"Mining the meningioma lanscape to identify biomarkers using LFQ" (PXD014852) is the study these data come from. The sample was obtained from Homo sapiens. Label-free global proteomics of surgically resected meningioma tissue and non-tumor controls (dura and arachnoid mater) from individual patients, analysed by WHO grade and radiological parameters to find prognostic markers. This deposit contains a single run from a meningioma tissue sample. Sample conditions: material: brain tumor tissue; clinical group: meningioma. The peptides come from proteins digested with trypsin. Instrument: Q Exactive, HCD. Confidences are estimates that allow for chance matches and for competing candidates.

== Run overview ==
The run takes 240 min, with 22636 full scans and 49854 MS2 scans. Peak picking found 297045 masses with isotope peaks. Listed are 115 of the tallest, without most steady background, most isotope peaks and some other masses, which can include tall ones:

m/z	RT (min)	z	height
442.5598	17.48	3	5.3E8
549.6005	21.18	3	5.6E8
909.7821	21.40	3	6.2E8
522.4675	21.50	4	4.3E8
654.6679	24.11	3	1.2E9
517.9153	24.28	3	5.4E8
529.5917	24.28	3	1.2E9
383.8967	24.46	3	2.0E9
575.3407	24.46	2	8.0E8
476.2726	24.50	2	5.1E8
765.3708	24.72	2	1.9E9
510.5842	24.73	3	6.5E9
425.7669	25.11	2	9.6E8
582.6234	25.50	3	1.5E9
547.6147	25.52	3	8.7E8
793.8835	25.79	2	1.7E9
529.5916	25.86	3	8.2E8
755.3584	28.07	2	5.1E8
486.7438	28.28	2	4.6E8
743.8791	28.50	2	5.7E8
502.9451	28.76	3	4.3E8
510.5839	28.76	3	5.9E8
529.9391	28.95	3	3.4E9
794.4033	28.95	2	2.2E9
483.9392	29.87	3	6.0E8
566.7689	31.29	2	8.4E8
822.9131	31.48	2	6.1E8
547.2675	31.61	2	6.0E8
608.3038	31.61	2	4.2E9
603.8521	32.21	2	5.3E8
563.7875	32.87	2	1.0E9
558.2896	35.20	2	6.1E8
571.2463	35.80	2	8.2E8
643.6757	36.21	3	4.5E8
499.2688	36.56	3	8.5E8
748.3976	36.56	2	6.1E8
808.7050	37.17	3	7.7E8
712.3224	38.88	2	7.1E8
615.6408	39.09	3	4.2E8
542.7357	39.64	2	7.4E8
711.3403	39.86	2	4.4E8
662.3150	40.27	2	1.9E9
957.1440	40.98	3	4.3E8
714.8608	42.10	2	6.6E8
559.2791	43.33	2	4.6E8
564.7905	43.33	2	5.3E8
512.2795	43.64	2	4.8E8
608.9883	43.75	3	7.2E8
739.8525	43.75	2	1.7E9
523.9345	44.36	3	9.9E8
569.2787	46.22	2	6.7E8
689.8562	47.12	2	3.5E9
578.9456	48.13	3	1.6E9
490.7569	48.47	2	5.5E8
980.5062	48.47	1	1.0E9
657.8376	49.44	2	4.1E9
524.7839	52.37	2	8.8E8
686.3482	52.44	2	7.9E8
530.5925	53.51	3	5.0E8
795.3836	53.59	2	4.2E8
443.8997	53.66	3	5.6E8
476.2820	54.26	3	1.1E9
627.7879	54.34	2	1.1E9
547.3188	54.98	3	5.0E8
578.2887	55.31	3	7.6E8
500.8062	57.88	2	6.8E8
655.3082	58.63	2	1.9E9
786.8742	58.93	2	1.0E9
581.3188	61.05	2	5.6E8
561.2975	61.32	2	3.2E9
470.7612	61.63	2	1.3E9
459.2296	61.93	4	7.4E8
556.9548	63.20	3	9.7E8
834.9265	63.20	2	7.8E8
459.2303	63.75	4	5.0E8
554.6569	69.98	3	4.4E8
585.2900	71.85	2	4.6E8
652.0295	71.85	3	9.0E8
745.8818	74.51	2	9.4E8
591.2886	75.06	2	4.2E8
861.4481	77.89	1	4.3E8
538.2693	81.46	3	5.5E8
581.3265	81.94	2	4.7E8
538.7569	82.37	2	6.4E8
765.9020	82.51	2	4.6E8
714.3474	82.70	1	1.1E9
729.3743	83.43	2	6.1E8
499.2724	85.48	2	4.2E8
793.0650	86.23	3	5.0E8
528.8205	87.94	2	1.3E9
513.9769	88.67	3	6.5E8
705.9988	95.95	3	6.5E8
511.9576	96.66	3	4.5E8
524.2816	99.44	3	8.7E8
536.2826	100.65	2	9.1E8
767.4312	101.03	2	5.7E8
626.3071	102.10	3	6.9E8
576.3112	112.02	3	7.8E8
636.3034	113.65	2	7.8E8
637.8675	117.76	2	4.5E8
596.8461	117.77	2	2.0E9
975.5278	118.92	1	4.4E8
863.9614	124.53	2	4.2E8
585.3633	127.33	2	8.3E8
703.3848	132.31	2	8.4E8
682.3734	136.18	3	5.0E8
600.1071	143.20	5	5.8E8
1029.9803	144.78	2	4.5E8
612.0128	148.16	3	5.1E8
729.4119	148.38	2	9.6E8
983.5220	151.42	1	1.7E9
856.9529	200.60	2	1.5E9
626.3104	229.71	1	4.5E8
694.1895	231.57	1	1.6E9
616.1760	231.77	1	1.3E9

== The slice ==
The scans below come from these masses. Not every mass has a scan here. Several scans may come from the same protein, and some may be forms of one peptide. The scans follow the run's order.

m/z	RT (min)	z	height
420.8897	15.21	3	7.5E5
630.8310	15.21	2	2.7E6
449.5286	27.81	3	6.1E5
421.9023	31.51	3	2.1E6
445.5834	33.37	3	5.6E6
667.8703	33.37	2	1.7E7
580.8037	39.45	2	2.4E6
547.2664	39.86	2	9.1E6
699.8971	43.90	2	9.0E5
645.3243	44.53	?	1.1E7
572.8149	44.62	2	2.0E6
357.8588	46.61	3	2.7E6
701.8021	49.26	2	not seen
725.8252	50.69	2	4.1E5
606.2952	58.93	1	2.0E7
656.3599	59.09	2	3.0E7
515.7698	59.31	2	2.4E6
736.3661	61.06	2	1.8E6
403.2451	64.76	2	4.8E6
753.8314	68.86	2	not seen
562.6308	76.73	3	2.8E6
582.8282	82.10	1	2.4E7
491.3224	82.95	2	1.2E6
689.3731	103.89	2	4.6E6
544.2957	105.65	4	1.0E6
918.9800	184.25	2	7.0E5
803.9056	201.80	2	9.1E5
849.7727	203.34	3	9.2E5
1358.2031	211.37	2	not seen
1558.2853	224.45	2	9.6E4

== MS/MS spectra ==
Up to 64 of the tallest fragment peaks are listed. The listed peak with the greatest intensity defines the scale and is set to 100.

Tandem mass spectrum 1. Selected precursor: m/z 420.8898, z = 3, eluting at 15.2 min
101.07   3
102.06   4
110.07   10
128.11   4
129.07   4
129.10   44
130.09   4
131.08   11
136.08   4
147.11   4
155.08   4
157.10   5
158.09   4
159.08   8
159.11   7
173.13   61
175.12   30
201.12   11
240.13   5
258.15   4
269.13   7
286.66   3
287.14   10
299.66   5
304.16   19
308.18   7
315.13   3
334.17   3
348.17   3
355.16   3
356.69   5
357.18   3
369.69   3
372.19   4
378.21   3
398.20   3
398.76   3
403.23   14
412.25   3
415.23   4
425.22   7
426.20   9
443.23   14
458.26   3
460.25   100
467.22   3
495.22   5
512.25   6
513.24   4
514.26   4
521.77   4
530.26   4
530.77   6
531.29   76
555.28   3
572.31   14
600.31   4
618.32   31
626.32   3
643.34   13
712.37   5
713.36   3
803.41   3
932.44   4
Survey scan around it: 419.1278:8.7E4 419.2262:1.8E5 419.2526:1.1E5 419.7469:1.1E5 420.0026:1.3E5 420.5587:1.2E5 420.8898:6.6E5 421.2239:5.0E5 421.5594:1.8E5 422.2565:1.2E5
Marked peaks:
m/z 175.12: y1
m/z 304.16: y2
m/z 403.23: y3
m/z 460.25: y4
m/z 531.29: y5
m/z 618.32: y6
m/z 803.41: y8
m/z 932.44: y9
m/z 530.77: y10 2+
m/z 201.12: b2
m/z 458.26: b4
m/z 572.31: b5
m/z 286.66: b5 2+
m/z 643.34: b6
m/z 158.09: y1-NH3
m/z 287.14: y2-NH3
m/z 443.23: y4-NH3
m/z 514.26: y5-NH3
m/z 600.31: y6-H2O
m/z 521.77: y10-H2O 2+
m/z 555.28: b5-NH3
m/z 626.32: b6-NH3
m/z 712.37: b7-H2O
m/z 356.69: b7-H2O 2+
m/z 357.18: b7-NH3 2+
m/z 173.13: a2
m/z 101.07: int. AG-CO
m/z 129.07: int. AG
m/z 129.10: int. GV-CO
m/z 131.08: int. AS-CO
m/z 157.10: int. GV
m/z 159.08: int. AS
m/z 240.13: int. KE-H2O
m/z 258.15: int. KE
m/z 315.13: int. ENA
m/z 372.19: int. KEN
m/z 102.06: E immonium
Peptide: SIKENASAGVER
Assignment confidence: 0.99
From: Ras-related protein Rab-13 (RAB13, P51153)

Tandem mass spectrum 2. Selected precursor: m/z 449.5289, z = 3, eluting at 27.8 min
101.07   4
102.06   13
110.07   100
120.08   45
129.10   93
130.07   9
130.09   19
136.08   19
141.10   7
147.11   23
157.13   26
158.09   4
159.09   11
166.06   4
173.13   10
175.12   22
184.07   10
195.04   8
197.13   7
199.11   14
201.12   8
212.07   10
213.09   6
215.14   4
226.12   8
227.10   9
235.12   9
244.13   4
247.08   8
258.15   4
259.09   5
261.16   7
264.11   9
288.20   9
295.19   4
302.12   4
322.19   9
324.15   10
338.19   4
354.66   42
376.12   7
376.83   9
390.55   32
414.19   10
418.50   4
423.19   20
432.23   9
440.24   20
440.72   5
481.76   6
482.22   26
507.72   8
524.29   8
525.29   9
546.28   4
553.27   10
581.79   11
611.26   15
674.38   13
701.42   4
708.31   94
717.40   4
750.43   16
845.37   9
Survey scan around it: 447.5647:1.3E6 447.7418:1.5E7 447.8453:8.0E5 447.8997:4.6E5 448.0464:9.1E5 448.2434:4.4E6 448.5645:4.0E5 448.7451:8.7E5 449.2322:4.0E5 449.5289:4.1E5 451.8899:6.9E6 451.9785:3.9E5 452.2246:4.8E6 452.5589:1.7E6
Marked peaks:
m/z 175.12: y1
m/z 322.19: y2
m/z 482.22: y3
m/z 611.26: y4
m/z 708.31: y5
m/z 354.66: y5 2+
m/z 845.37: y6
m/z 423.19: y6 2+
m/z 158.09: y1-NH3
m/z 414.19: y6-H2O 2+
m/z 507.72: y7-NH3 2+
m/z 212.07: b2-NH3
m/z 199.11: int. PE-CO
m/z 227.10: int. PE
m/z 235.12: int. HP
m/z 324.15: int. WH
m/z 102.06: E immonium
m/z 110.07: H immonium
m/z 120.08: F immonium
m/z 159.09: W immonium
Peptide: NNSWHPEC[+57.0215]FR
Assignment confidence: 0.99
From: LIM and senescent cell antigen-like-containing domain protein 1 (LIMS1, P48059) (or a close relative)

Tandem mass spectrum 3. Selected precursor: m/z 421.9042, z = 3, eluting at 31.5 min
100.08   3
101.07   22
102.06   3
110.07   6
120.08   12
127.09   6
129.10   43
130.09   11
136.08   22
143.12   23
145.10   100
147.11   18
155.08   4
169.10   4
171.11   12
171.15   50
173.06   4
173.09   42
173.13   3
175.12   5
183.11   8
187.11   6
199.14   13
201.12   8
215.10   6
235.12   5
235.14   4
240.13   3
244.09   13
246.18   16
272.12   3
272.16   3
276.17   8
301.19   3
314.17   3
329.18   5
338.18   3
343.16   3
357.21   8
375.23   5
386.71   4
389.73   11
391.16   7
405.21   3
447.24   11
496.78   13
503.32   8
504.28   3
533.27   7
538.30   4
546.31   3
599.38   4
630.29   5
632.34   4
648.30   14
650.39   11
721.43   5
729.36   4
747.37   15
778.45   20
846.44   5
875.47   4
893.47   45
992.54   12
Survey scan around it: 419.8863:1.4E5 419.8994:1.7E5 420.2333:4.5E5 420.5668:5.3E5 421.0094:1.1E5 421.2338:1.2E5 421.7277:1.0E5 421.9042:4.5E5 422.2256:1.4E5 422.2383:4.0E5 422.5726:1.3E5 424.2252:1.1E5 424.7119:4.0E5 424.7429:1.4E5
Marked peaks:
m/z 147.11: y1
m/z 246.18: y2
m/z 375.23: y3
m/z 503.32: y4
m/z 650.39: y5
m/z 721.43: y6
m/z 778.45: y7
m/z 389.73: y7 2+
m/z 893.47: y8
m/z 447.24: y8 2+
m/z 992.54: y9
m/z 496.78: y9 2+
m/z 546.31: y10 2+
m/z 173.09: b2
m/z 272.16: b3
m/z 129.10: y1-H2O
m/z 130.09: y1-NH3
m/z 357.21: y3-H2O
m/z 875.47: y8-H2O
m/z 155.08: b2-H2O
m/z 145.10: a2
m/z 143.12: int. AV-CO
m/z 171.11: int. AV
m/z 171.15: int. VV-CO
m/z 173.06: int. DG
m/z 187.11: int. VD-CO
m/z 199.14: int. VV
m/z 215.10: int. VD
m/z 244.09: int. DGA
m/z 272.12: int. VDG
m/z 276.17: int. FK
m/z 314.17: int. VVD
m/z 343.16: int. VDGA
m/z 391.16: int. DGAF
m/z 405.21: int. FKE
m/z 504.28: int. FKEV
m/z 102.06: E immonium
m/z 120.08: F immonium
Peptide: TAVVDGAFKEVK
Assignment confidence: 0.99
From: Peroxiredoxin-2 (PRDX2, P32119)

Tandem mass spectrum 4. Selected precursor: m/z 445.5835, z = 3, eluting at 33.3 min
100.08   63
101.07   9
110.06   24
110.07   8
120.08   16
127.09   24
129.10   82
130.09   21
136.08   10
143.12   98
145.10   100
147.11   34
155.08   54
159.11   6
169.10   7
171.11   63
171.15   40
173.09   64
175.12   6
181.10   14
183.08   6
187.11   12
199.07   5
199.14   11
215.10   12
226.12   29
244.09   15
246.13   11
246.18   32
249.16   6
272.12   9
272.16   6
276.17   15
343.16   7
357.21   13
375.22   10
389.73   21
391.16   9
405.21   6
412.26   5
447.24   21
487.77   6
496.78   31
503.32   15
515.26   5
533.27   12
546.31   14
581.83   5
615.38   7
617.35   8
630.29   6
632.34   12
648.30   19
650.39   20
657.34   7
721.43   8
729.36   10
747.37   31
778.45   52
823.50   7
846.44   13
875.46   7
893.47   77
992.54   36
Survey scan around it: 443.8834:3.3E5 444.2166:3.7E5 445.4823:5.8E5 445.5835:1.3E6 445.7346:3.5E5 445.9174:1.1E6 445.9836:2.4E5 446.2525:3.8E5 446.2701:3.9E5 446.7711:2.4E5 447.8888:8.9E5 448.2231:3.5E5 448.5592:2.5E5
Relative to scan 3, the neutral mass is about 71.04 Da heavier. Shared peaks include scan 3's y6, y7, y7 2+, y8, y8 2+, y9, y9 2+ and y10 2+.
Marked peaks:
m/z 147.11: y1
m/z 246.18: y2
m/z 375.22: y3
m/z 503.32: y4
m/z 650.39: y5
m/z 721.43: y6
m/z 778.45: y7
m/z 389.73: y7 2+
m/z 893.47: y8
m/z 447.24: y8 2+
m/z 992.54: y9
m/z 496.78: y9 2+
m/z 546.31: y10 2+
m/z 581.83: y11 2+
m/z 173.09: b2
m/z 129.10: y1-H2O
m/z 130.09: y1-NH3
m/z 357.21: y3-H2O
m/z 875.46: y8-H2O
m/z 487.77: y9-H2O 2+
m/z 155.08: b2-H2O
m/z 226.12: b3-H2O
m/z 145.10: a2
m/z 143.12: int. AV-CO
m/z 171.11: int. AV
m/z 171.15: int. VV-CO
m/z 187.11: int. VD-CO
m/z 199.14: int. VV
m/z 215.10: int. VD
m/z 244.09: int. DGA
m/z 272.12: int. VDG
m/z 276.17: int. FK
m/z 343.16: int. VDGA
m/z 391.16: int. DGAF
m/z 405.21: int. FKE
m/z 120.08: F immonium
Peptide: ATAVVDGAFKEVK
Assignment confidence: 0.99
From: Peroxiredoxin-2 (PRDX2, P32119)

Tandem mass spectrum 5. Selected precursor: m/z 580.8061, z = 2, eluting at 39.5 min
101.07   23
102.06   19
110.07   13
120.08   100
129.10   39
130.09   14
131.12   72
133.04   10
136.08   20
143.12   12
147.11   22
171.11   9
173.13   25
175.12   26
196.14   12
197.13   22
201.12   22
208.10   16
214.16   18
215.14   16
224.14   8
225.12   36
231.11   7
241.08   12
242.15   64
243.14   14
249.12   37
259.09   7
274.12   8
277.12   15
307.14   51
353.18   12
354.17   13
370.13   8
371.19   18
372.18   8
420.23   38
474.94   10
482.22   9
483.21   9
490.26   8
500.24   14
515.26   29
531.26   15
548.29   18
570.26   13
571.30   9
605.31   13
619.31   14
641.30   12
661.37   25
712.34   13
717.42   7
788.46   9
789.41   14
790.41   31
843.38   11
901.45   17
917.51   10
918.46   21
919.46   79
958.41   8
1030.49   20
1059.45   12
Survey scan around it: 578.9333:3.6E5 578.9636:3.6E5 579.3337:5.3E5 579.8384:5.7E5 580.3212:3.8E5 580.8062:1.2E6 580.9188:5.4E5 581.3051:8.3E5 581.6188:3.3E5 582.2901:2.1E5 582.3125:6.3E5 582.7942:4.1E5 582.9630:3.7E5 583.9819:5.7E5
Marked peaks:
m/z 147.11: y1
m/z 307.14: y2
m/z 420.23: y3
m/z 548.29: y4
m/z 661.37: y5
m/z 790.41: y6
m/z 919.46: y7
m/z 242.15: b2
m/z 371.19: b3
m/z 500.24: b4
m/z 129.10: y1-H2O
m/z 130.09: y1-NH3
m/z 531.26: y4-NH3
m/z 901.45: y7-H2O
m/z 1030.49: y8-NH3
m/z 515.26: y8-H2O 2+
m/z 224.14: b2-H2O
m/z 225.12: b2-NH3
m/z 353.18: b3-H2O
m/z 354.17: b3-NH3
m/z 482.22: b4-H2O
m/z 483.21: b4-NH3
m/z 214.16: a2
m/z 215.14: int. EL-CO
m/z 241.08: int. EE-H2O
m/z 243.14: int. EL
m/z 259.09: int. EE
m/z 274.12: int. LC[+57.0215]
m/z 372.18: int. EEL
m/z 101.07: Q immonium
m/z 102.06: E immonium
m/z 133.04: C(cam) immonium
Peptide: LQEELQLC[+57.0215]K
Assignment confidence: 0.99
From: Fatty acid synthase (FASN, P49327)

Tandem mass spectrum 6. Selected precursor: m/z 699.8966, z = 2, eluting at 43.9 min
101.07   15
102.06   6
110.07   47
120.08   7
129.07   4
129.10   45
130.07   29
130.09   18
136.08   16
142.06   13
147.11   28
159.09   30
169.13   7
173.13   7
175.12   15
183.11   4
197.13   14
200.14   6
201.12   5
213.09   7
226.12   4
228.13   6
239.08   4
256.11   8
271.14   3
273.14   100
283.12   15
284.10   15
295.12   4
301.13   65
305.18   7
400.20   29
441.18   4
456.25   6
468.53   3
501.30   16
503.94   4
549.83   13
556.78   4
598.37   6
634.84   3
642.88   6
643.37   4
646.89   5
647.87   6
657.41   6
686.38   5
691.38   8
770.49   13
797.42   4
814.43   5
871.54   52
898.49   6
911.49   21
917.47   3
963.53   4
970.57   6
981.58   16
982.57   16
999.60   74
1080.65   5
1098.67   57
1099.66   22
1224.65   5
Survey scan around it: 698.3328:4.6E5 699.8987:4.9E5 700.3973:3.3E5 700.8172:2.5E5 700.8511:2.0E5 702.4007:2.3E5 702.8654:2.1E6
Marked peaks:
m/z 147.11: y1
m/z 305.18: y3
m/z 501.30: y5
m/z 657.41: y6
m/z 770.49: y7
m/z 871.54: y8
m/z 999.60: y9
m/z 1098.67: y10
m/z 549.83: y10 2+
m/z 301.13: b2
m/z 400.20: b3
m/z 898.49: b7
m/z 129.10: y1-H2O
m/z 130.09: y1-NH3
m/z 200.14: y2-H2O
m/z 201.12: y2-NH3
m/z 981.58: y9-H2O
m/z 982.57: y9-NH3
m/z 1080.65: y10-H2O
m/z 283.12: b2-H2O
m/z 284.10: b2-NH3
m/z 273.14: a2
m/z 691.38: precursor-NH3 2+
m/z 169.13: int. PV-CO
m/z 197.13: int. PV
m/z 228.13: int. VQ
m/z 101.07: Q immonium
m/z 159.09: W immonium
Peptide: NWVQTLRPVSAK
Assignment confidence: 0.99
From: Tripeptidyl-peptidase 2 (TPP2, P29144)

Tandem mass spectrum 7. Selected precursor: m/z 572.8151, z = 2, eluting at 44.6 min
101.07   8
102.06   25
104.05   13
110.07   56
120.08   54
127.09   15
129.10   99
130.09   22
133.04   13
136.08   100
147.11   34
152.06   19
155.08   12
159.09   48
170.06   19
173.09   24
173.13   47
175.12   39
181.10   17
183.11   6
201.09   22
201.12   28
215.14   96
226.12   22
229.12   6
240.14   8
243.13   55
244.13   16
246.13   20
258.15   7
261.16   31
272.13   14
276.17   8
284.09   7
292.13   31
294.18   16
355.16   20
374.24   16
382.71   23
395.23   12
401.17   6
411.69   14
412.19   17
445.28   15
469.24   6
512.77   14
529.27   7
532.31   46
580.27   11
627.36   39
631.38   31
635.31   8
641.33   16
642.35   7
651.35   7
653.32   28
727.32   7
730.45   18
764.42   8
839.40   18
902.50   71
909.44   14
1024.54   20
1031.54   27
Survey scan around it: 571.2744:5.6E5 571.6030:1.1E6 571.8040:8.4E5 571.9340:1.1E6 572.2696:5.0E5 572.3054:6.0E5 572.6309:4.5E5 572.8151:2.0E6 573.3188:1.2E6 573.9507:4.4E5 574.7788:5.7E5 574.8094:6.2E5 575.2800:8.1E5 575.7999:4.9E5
Marked peaks:
m/z 147.11: y1
m/z 261.16: y2
m/z 374.24: y3
m/z 445.28: y4
m/z 532.31: y5
m/z 631.38: y6
m/z 730.45: y7
m/z 902.50: y9
m/z 1031.54: y10
m/z 243.13: b2
m/z 129.10: y1-H2O
m/z 130.09: y1-NH3
m/z 244.13: y2-NH3
m/z 258.15: y5-NH3 2+
m/z 215.14: a2
m/z 272.13: int. GDV
m/z 401.17: int. EGDV
m/z 102.06: E immonium
Peptide: IEGDVVSALNK
Assignment confidence: 0.99
From: LIM and senescent cell antigen-like-containing domain protein 1 (LIMS1, P48059) (or a close relative)

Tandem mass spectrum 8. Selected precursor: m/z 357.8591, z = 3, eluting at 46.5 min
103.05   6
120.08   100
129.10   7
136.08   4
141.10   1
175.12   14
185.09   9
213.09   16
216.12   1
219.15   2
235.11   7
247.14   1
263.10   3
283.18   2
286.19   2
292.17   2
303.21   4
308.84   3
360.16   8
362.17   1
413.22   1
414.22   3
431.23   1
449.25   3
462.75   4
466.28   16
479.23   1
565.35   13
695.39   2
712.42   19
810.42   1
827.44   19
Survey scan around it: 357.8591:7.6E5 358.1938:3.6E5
Marked peaks:
m/z 175.12: y1
m/z 303.21: y2
m/z 466.28: y3
m/z 565.35: y4
m/z 283.18: y4 2+
m/z 712.42: y5
m/z 827.44: y6
m/z 414.22: y6 2+
m/z 462.75: y7 2+
m/z 308.84: y7 3+
m/z 360.16: b3
m/z 286.19: y2-NH3
m/z 449.25: y3-NH3
m/z 695.39: y5-NH3
m/z 810.42: y6-NH3
m/z 185.09: int. PD-CO
m/z 213.09: int. PD
m/z 219.15: int. FV-CO
m/z 235.11: int. DF-CO
m/z 247.14: int. FV
m/z 263.10: int. DF
m/z 292.17: int. YK
m/z 362.17: int. DFV
m/z 120.08: F immonium
m/z 136.08: Y immonium
Peptide: FPDFVYKR
Assignment confidence: 0.99
From: Dihydropyrimidinase-related protein 2 (DPYSL2, Q16555) (or a close relative)

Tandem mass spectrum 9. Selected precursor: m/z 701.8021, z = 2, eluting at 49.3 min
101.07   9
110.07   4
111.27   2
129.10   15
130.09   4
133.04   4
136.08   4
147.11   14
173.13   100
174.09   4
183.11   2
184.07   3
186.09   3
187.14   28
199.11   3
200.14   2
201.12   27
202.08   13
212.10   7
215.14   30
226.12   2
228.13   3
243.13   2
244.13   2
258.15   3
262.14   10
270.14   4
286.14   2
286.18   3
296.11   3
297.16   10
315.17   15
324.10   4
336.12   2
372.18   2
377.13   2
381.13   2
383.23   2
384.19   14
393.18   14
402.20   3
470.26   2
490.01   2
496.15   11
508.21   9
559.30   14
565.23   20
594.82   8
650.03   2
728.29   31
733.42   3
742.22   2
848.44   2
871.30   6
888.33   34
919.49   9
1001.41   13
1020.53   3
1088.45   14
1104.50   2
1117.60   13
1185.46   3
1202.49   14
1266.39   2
Marked peaks:
m/z 147.11: y1
m/z 262.14: y2
m/z 393.18: y3
m/z 508.21: y4
m/z 565.23: y5
m/z 728.29: y6
m/z 888.33: y7
m/z 1001.41: y8
m/z 1088.45: y9
m/z 1202.49: y10
m/z 201.12: b2
m/z 315.17: b3
m/z 402.20: b4
m/z 129.10: y1-H2O
m/z 130.09: y1-NH3
m/z 244.13: y2-H2O
m/z 871.30: y7-NH3
m/z 1185.46: y10-NH3
m/z 183.11: b2-H2O
m/z 297.16: b3-H2O
m/z 384.19: b4-H2O
m/z 173.13: a2
m/z 174.09: int. NS-CO
m/z 184.07: int. NS-H2O
m/z 200.14: int. LN-CO
m/z 202.08: int. NS
m/z 228.13: int. LN
m/z 296.11: int. C[+57.0215]Y-CO
m/z 324.10: int. C[+57.0215]Y
m/z 336.12: int. YGD
m/z 381.13: int. C[+57.0215]YG
m/z 496.15: int. C[+57.0215]YGD
m/z 133.04: C(cam) immonium
m/z 136.08: Y immonium
Peptide: SLNSLC[+57.0215]YGDMDK
Assignment confidence: 0.99
From: Copine-3 (CPNE3, O75131)

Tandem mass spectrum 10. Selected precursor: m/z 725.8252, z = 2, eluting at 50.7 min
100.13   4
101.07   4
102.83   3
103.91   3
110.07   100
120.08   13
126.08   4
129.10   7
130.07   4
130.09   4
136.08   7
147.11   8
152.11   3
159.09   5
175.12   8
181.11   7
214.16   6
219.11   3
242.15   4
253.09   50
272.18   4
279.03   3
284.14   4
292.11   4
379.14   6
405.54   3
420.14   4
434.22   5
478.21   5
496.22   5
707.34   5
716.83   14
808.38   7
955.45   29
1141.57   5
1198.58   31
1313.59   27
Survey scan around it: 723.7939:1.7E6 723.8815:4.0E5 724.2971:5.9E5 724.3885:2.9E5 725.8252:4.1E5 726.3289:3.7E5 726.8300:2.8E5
Marked peaks:
m/z 175.12: y1
m/z 434.22: y3
m/z 707.34: y5
m/z 808.38: y6
m/z 955.45: y7
m/z 1141.57: y9
m/z 1198.58: y10
m/z 1313.59: y11
m/z 253.09: b2
m/z 496.22: b5
m/z 292.11: b3-H2O
m/z 379.14: b4-H2O
m/z 478.21: b5-H2O
m/z 716.83: precursor-H2O 2+
m/z 420.14: int. C[+57.0215]QM
m/z 101.07: Q immonium
m/z 110.07: H immonium
m/z 120.08: F immonium
Peptide: HDGSVFTLC[+57.0215]QMR
Assignment confidence: 0.90
From: Echinoderm microtubule-associated protein-like 4 (EML4, Q9HC35)

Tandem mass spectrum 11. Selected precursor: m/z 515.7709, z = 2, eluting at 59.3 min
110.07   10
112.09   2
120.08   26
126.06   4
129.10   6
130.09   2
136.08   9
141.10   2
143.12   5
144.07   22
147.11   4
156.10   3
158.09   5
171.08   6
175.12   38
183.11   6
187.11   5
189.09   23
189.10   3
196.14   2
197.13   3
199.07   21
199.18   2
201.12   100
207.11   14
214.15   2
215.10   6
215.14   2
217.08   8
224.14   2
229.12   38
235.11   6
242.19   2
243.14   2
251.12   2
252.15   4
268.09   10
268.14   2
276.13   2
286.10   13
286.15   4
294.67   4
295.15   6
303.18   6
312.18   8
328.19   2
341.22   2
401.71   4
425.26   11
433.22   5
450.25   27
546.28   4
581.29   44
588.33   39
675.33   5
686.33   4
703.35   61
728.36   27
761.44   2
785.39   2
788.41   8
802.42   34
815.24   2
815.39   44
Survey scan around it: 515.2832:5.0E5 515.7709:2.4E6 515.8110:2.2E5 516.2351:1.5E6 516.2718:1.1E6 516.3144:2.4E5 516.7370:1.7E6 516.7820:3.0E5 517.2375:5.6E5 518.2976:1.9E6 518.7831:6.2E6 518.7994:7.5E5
Marked peaks:
m/z 175.12: y1
m/z 312.18: y2
m/z 425.26: y3
m/z 588.33: y4
m/z 294.67: y4 2+
m/z 703.35: y5
m/z 802.42: y6
m/z 401.71: y6 2+
m/z 229.12: b2
m/z 328.19: b3
m/z 158.09: y1-NH3
m/z 295.15: y2-NH3
m/z 686.33: y5-NH3
m/z 785.39: y6-NH3
m/z 201.12: a2
m/z 187.11: int. VD-CO
m/z 215.10: int. VD
m/z 110.07: H immonium
m/z 112.09: R-NH3 immonium
m/z 136.08: Y immonium
Peptide: DLVDYLHR
Assignment confidence: 0.99
From: Platelet-derived growth factor receptor beta (PDGFRB, P09619)

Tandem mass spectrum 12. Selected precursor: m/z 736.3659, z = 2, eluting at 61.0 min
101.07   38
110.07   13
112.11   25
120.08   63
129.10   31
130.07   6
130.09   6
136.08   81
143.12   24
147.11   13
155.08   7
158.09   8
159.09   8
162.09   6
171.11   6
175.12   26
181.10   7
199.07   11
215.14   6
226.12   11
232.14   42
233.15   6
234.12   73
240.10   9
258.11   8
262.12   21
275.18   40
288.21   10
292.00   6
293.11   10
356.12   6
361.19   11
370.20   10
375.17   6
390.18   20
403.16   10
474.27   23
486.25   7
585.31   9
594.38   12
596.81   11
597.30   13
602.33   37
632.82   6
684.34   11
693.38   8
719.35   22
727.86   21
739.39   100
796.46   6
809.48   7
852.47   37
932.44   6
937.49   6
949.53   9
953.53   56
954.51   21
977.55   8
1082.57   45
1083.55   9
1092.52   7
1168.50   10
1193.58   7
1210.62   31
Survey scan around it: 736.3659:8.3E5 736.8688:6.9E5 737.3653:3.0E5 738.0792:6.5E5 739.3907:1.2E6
Marked peaks:
m/z 175.12: y1
m/z 232.14: y2
m/z 361.19: y3
m/z 474.27: y4
m/z 602.33: y5
m/z 739.39: y6
m/z 370.20: y6 2+
m/z 852.47: y7
m/z 953.53: y8
m/z 1082.57: y9
m/z 1210.62: y10
m/z 262.12: b2
m/z 390.18: b3
m/z 158.09: y1-NH3
m/z 585.31: y5-NH3
m/z 1193.58: y10-NH3
m/z 596.81: y10-H2O 2+
m/z 597.30: y10-NH3 2+
m/z 234.12: a2
m/z 727.86: precursor-NH3 2+
m/z 215.14: int. TI
m/z 240.10: int. QE-H2O
m/z 258.11: int. QE
m/z 101.07: Q immonium
m/z 110.07: H immonium
m/z 120.08: F immonium
Peptide: NFQETIHQLEGR
Assignment confidence: 0.99
From: TNF receptor-associated factor 6 (TRAF6, Q9Y4K3)

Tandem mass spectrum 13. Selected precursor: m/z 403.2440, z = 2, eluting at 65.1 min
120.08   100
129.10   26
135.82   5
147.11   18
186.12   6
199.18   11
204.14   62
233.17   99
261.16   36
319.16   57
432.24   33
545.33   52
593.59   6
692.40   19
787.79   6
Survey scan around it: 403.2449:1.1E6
Marked peaks:
m/z 147.11: y1
m/z 204.14: y2
m/z 319.16: y3
m/z 432.24: y4
m/z 545.33: y5
m/z 692.40: y6
m/z 261.16: b2
m/z 129.10: y1-H2O
m/z 186.12: y2-H2O
m/z 233.17: a2
m/z 120.08: F immonium
Peptide: LFIIDGK
Assignment confidence: 0.99
From: Peroxiredoxin-2 (PRDX2, P32119)

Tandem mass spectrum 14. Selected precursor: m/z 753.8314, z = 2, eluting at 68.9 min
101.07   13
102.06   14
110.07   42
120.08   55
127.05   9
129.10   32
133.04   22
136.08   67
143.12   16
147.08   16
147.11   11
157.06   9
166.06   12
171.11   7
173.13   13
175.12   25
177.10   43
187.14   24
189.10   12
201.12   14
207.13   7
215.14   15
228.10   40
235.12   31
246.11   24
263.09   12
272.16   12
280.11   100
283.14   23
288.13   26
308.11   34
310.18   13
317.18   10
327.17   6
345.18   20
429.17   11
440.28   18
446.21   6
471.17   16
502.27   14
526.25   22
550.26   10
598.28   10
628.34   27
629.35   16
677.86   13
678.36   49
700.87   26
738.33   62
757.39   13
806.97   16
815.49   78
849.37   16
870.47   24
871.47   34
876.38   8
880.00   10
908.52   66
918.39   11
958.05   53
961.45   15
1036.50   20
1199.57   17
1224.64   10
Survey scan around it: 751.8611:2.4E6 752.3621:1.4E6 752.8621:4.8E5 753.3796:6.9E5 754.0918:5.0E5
Marked peaks:
m/z 147.11: y1
m/z 310.18: y2
m/z 526.25: y4
m/z 738.33: y6
m/z 1036.50: y9
m/z 1199.57: y10
m/z 308.11: b2
m/z 471.17: b3
m/z 129.10: y1-H2O
m/z 849.37: b7-NH3
m/z 133.04: a1
m/z 280.11: a2
m/z 429.17: int. PDSE
m/z 101.07: Q immonium
m/z 102.06: E immonium
m/z 120.08: F immonium
m/z 136.08: Y immonium
Peptide: C[+57.0215]FYGLQPDSEYK
Assignment confidence: 0.99
From: Collagen alpha-1(XIV) chain (COL14A1, Q05707)

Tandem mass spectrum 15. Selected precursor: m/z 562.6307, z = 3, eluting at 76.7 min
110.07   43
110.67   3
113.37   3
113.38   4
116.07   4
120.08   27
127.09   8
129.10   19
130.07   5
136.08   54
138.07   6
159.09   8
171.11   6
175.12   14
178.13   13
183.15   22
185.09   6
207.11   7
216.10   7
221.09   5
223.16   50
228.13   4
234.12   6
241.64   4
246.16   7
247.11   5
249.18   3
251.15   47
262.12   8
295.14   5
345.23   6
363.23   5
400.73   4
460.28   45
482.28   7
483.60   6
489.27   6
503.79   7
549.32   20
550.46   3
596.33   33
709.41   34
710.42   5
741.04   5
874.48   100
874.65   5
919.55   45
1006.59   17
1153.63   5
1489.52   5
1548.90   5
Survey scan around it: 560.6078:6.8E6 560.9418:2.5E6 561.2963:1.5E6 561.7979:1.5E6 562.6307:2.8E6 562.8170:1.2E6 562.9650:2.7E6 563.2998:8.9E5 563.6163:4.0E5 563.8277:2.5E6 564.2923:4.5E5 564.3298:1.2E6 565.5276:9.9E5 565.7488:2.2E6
Marked peaks:
m/z 175.12: y1
m/z 246.16: y2
m/z 345.23: y3
m/z 482.28: y4
m/z 241.64: y4 2+
m/z 596.33: y5
m/z 709.41: y6
m/z 919.55: y8
m/z 460.28: y8 2+
m/z 1006.59: y9
m/z 503.79: y9 2+
m/z 489.27: y13 3+
m/z 221.09: b2
m/z 171.11: int. VA
m/z 185.09: int. SP
m/z 216.10: int. TN
m/z 228.13: int. IN
m/z 234.12: int. NF-CO
m/z 262.12: int. NF
m/z 110.07: H immonium
m/z 120.08: F immonium
m/z 136.08: Y immonium
Peptide: YGPTNFSPIINHVAR
Assignment confidence: 0.99
From: Copine-3 (CPNE3, O75131)

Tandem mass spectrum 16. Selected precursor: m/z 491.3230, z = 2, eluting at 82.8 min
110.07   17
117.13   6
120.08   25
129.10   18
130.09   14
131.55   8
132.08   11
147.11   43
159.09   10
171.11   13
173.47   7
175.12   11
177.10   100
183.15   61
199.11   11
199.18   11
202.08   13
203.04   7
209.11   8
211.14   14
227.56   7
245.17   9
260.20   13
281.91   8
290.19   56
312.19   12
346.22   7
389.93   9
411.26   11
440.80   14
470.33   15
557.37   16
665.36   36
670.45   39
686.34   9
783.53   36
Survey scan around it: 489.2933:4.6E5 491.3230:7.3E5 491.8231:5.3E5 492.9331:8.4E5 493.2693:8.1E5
Marked peaks:
m/z 147.11: y1
m/z 260.20: y2
m/z 470.33: y4
m/z 557.37: y5
m/z 670.45: y6
m/z 783.53: y7
m/z 440.80: y8 2+
m/z 199.11: b2
m/z 312.19: b3
m/z 129.10: y1-H2O
m/z 130.09: y1-NH3
m/z 171.11: a2
m/z 411.26: int. PLIS
Peptide: TPLISPLIK
Assignment confidence: 0.99
From: Fatty acid synthase (FASN, P49327)

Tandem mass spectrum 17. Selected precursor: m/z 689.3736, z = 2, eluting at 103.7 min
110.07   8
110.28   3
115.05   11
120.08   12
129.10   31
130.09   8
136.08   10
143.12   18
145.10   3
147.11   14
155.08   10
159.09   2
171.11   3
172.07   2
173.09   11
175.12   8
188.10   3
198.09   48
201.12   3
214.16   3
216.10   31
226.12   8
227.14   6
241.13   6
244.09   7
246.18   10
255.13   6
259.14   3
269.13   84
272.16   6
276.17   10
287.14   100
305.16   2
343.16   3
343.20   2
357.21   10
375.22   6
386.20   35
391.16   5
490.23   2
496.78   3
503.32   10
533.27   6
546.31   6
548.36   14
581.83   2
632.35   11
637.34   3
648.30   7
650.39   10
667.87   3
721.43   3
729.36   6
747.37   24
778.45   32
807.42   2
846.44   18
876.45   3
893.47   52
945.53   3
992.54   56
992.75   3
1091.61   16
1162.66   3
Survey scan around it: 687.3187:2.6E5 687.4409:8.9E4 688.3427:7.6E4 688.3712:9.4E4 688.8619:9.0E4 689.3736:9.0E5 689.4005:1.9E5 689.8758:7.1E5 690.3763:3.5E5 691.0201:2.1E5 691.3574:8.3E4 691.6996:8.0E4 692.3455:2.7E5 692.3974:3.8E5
Compared with scan 4, this peptide measures about 43.00 Da heavier. Shared peaks include that scan's y5, y6, y7, y8, y9, y9 2+, y10 2+ and y11 2+. Moved by the same mass: that scan's b2 to 216.10.
Marked peaks:
m/z 147.11: y1
m/z 246.18: y2
m/z 375.22: y3
m/z 503.32: y4
m/z 650.39: y5
m/z 721.43: y6
m/z 778.45: y7
m/z 893.47: y8
m/z 992.54: y9
m/z 496.78: y9 2+
m/z 1091.61: y10
m/z 546.31: y10 2+
m/z 1162.66: y11
m/z 581.83: y11 2+
m/z 632.35: y12 2+
m/z 115.05: b1
m/z 216.10: b2
m/z 287.14: b3
m/z 386.20: b4
m/z 129.10: y1-H2O
m/z 130.09: y1-NH3
m/z 357.21: y3-H2O
m/z 876.45: y8-NH3
m/z 198.09: b2-H2O
m/z 269.13: b3-H2O
m/z 188.10: a2
m/z 259.14: a3
m/z 143.12: int. AV-CO
m/z 145.10: int. TA-CO
m/z 155.08: int. TA-H2O
m/z 171.11: int. AV
m/z 173.09: int. TA
m/z 244.09: int. DGA
m/z 272.16: int. TAV
m/z 276.17: int. FK
m/z 343.16: int. VDGA
m/z 391.16: int. DGAF
m/z 120.08: F immonium
Peptide: [+43.0058]-ATAVVDGAFKEVK
Assignment confidence: 0.90
From: Peroxiredoxin-2 (PRDX2, P32119)

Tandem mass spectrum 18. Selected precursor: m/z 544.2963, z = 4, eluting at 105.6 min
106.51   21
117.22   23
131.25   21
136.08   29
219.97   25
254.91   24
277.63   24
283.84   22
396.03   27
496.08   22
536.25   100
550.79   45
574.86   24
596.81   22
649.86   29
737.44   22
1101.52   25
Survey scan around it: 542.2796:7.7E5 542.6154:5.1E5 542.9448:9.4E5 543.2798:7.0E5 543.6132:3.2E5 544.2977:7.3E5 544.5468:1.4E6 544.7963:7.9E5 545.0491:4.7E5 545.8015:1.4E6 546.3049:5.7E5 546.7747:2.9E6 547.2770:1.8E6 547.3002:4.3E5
Marked peaks:
m/z 536.25: y5
m/z 550.79: b10 2+
m/z 649.86: b12 2+
Peptide: IMSHLGPHLNVVNLLGAC[+57.0215]TK
Assignment confidence: 0.60
Alternatives: something unlisted, probability 0.40
From: Platelet-derived growth factor receptor beta (PDGFRB, P09619), if the peptide is right

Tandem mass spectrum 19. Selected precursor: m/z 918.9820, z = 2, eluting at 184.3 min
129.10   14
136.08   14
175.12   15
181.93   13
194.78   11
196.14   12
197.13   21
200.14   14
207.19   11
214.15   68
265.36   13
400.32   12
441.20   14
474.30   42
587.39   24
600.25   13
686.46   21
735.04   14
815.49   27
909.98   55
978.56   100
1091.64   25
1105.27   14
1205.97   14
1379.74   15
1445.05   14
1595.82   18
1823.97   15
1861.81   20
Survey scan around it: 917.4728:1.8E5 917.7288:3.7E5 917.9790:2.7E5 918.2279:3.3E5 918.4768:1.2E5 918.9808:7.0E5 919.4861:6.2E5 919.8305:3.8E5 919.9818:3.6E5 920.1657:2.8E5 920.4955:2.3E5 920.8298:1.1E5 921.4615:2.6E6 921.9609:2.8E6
Marked peaks:
m/z 175.12: y1
m/z 474.30: y4
m/z 587.39: y5
m/z 686.46: y6
m/z 815.49: y7
m/z 978.56: y8
m/z 1091.64: y9
m/z 1379.74: y11
m/z 1595.82: y13
m/z 441.20: b4-NH3
m/z 600.25: b5-H2O
m/z 214.15: a2
m/z 909.98: precursor-H2O 2+
m/z 136.08: Y immonium
Peptide: QLTDC[+57.0215]QIYEVLSVIR
Assignment confidence: 0.99
From: Dihydropyrimidinase-related protein 2 (DPYSL2, Q16555)

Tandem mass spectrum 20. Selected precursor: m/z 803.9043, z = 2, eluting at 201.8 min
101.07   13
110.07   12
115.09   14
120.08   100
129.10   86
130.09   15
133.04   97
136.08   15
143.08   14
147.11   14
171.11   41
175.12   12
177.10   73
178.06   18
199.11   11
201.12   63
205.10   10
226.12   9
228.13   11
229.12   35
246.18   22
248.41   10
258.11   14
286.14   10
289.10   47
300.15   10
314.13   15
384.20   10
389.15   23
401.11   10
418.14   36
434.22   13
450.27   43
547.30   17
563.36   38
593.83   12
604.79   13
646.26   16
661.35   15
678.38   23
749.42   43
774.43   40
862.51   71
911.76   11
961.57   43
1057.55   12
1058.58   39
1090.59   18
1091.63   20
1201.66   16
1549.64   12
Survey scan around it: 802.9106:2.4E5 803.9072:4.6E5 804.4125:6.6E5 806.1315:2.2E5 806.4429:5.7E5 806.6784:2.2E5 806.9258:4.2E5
Marked peaks:
m/z 147.11: y1
m/z 246.18: y2
m/z 450.27: y4
m/z 563.36: y5
m/z 678.38: y6
m/z 749.42: y7
m/z 862.51: y8
m/z 961.57: y9
m/z 229.12: b2
m/z 389.15: b3
m/z 646.26: b5
m/z 129.10: y1-H2O
m/z 130.09: y1-NH3
m/z 661.35: y6-NH3
m/z 1201.66: y11-NH3
m/z 201.12: a2
m/z 171.11: int. IG
m/z 177.10: int. GF-CO
m/z 205.10: int. GF
m/z 258.11: int. QE
m/z 286.14: int. DIG
m/z 289.10: int. C[+57.0215]Q
m/z 418.14: int. C[+57.0215]QE
m/z 101.07: Q immonium
m/z 120.08: F immonium
m/z 133.04: C(cam) immonium
Peptide: DLC[+57.0215]QEVLADIGFVK
Assignment confidence: 0.90
From: LIM and senescent cell antigen-like-containing domain protein 1 (LIMS1, P48059) (or a close relative)

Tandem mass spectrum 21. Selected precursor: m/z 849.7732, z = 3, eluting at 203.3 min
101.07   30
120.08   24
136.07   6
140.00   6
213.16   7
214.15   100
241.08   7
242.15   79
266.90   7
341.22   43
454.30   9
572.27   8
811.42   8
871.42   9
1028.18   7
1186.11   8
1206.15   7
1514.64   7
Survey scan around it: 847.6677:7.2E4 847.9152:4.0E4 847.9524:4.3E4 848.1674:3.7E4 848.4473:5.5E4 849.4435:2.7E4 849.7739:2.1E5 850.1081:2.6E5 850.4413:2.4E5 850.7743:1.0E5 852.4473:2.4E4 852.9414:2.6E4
Marked peaks:
m/z 572.27: y4
m/z 242.15: b2
m/z 341.22: b3
m/z 871.42: b8
m/z 214.15: a2
m/z 101.07: Q immonium
m/z 120.08: F immonium
m/z 136.07: Y immonium
Peptide: LQVWDTAGQERFKTITTAYYR
Assignment confidence: 0.60
Alternatives: something unlisted, probability 0.40
From: Ras-related protein Rab-13 (RAB13, P51153), if the peptide is right

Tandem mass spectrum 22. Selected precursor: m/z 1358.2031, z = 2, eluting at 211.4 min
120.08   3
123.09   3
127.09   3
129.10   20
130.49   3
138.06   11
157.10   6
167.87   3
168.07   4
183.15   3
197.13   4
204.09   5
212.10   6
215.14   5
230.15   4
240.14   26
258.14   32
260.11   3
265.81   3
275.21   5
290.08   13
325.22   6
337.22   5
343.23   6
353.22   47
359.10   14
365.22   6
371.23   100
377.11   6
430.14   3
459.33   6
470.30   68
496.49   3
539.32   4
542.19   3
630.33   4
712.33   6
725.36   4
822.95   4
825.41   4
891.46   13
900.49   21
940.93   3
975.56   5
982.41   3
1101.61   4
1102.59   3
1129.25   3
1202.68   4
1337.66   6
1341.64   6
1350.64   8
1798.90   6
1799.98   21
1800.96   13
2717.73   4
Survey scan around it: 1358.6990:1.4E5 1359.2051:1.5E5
Marked peaks:
m/z 275.21: y2
m/z 459.33: y4
m/z 1202.68: y11
m/z 822.95: y15 2+
m/z 157.10: b1
m/z 258.14: b2
m/z 371.23: b3
m/z 470.30: b4
m/z 630.33: b5
m/z 891.46: y17-NH3 2+
m/z 240.14: b2-H2O
m/z 353.22: b3-H2O
m/z 129.10: a1
m/z 230.15: a2
m/z 343.23: a3
m/z 197.13: int. TL-H2O
m/z 215.14: int. TL
m/z 260.11: int. VC[+57.0215]
m/z 290.08: int. C[+57.0215]E
m/z 359.10: int. C[+57.0215]ES-H2O
m/z 365.22: int. PGPI
m/z 377.11: int. C[+57.0215]ES
Peptide: [+43.0058]-LTLVC[+57.0215]ESAPGPITMDLTGDLEALKK
Assignment confidence: 0.40
Alternatives: something unlisted, probability 0.60
From: Rho GDP-dissociation inhibitor 2 (ARHGDIB, P52566), if the peptide is right

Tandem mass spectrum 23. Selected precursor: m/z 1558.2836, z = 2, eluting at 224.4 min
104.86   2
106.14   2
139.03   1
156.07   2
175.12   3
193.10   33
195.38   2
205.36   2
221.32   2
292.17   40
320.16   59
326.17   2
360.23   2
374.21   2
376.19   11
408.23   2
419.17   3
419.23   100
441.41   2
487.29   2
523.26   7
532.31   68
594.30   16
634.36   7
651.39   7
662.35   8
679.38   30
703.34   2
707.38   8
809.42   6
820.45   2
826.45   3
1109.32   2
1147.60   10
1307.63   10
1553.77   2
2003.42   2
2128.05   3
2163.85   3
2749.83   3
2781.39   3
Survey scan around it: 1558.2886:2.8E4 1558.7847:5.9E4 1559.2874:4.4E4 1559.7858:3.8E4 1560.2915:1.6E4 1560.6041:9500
Marked peaks:
m/z 175.12: y1
m/z 376.19: y3
m/z 523.26: y4
m/z 594.30: y5
m/z 707.38: y6
m/z 1147.60: y10
m/z 1307.63: y11
m/z 1553.77: y13
m/z 320.16: b2
m/z 419.23: b3
m/z 532.31: b4
m/z 679.38: b5
m/z 826.45: b6
m/z 193.10: a1
m/z 292.17: a2
m/z 651.39: a5
m/z 326.17: int. PLD
m/z 360.23: int. VLF
m/z 374.21: int. YPL
m/z 408.23: int. LFF
Peptide: [+57.0215]-YVVLFFYPLDFTFVC[+57.0215]PTEIIAFSNR
Assignment confidence: 0.75
Alternatives: something unlisted, probability 0.25
From: Peroxiredoxin-2 (PRDX2, P32119), if the peptide is right

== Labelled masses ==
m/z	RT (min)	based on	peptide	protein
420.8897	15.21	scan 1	SIKENASAGVER	RAB13
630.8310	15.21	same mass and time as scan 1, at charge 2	SIKENASAGVER	RAB13
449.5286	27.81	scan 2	NNSWHPEC[+57.0215]FR	LIMS1 (or a close relative)
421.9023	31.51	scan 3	TAVVDGAFKEVK	PRDX2
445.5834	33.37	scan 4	ATAVVDGAFKEVK	PRDX2
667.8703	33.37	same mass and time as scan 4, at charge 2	ATAVVDGAFKEVK	PRDX2
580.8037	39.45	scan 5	LQEELQLC[+57.0215]K	FASN
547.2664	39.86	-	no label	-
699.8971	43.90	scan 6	NWVQTLRPVSAK	TPP2
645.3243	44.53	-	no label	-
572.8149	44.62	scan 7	IEGDVVSALNK	LIMS1 (or a close relative)
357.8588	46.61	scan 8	FPDFVYKR	DPYSL2 (or a close relative)
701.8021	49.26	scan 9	SLNSLC[+57.0215]YGDMDK	CPNE3
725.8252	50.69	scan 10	HDGSVFTLC[+57.0215]QMR	EML4
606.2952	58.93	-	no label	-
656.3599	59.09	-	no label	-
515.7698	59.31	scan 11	DLVDYLHR	PDGFRB
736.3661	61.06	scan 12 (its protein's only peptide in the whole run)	NFQETIHQLEGR	TRAF6 (rests on one peptide)
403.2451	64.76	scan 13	LFIIDGK	PRDX2
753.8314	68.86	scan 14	C[+57.0215]FYGLQPDSEYK	COL14A1
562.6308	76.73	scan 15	YGPTNFSPIINHVAR	CPNE3
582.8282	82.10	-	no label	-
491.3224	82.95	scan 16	TPLISPLIK	FASN
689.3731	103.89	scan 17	[+43.0058]-ATAVVDGAFKEVK	PRDX2
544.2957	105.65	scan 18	IMSHLGPHLNVVNLLGAC[+57.0215]TK (uncertain)	PDGFRB, if the peptide is right
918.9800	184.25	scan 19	QLTDC[+57.0215]QIYEVLSVIR	DPYSL2
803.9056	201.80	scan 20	DLC[+57.0215]QEVLADIGFVK	LIMS1 (or a close relative)
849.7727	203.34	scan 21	LQVWDTAGQERFKTITTAYYR (uncertain)	RAB13, if the peptide is right
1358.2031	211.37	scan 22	[+43.0058]-LTLVC[+57.0215]ESAPGPITMDLTGDLEALKK (only a guess)	ARHGDIB, if the peptide is right
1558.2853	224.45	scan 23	[+57.0215]-YVVLFFYPLDFTFVC[+57.0215]PTEIIAFSNR (uncertain)	PRDX2, if the peptide is right

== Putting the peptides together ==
- Scans 2, 7 and 20: 3 peptides of LIM and senescent cell antigen-like-containing domain protein 1 (LIMS1, P48059). These scans cover residues 87-96, 98-111 and 259-269 of its 325 residues. Each could also come from a close relative.
- Scans 3, 4, 13 and 17: 3 peptides of Peroxiredoxin-2 (PRDX2, P32119). These scans cover residues 17-29 and 129-135 of its 198 residues. Scan 23 may belong here too.
- Scans 5 and 16: 2 peptides of Fatty acid synthase (FASN, P49327). These scans cover residues 827-835 and 1134-1142 of its 2511 residues.
- Scans 8 and 19: 2 peptides of Dihydropyrimidinase-related protein 2 (DPYSL2, Q16555). These scans cover residues 175-189 and 474-481 of its 572 residues. 1 of the peptides could also come from a close relative.
- Scans 9 and 15: 2 peptides of Copine-3 (CPNE3, O75131). These scans cover residues 197-208 and 392-406 of its 537 residues.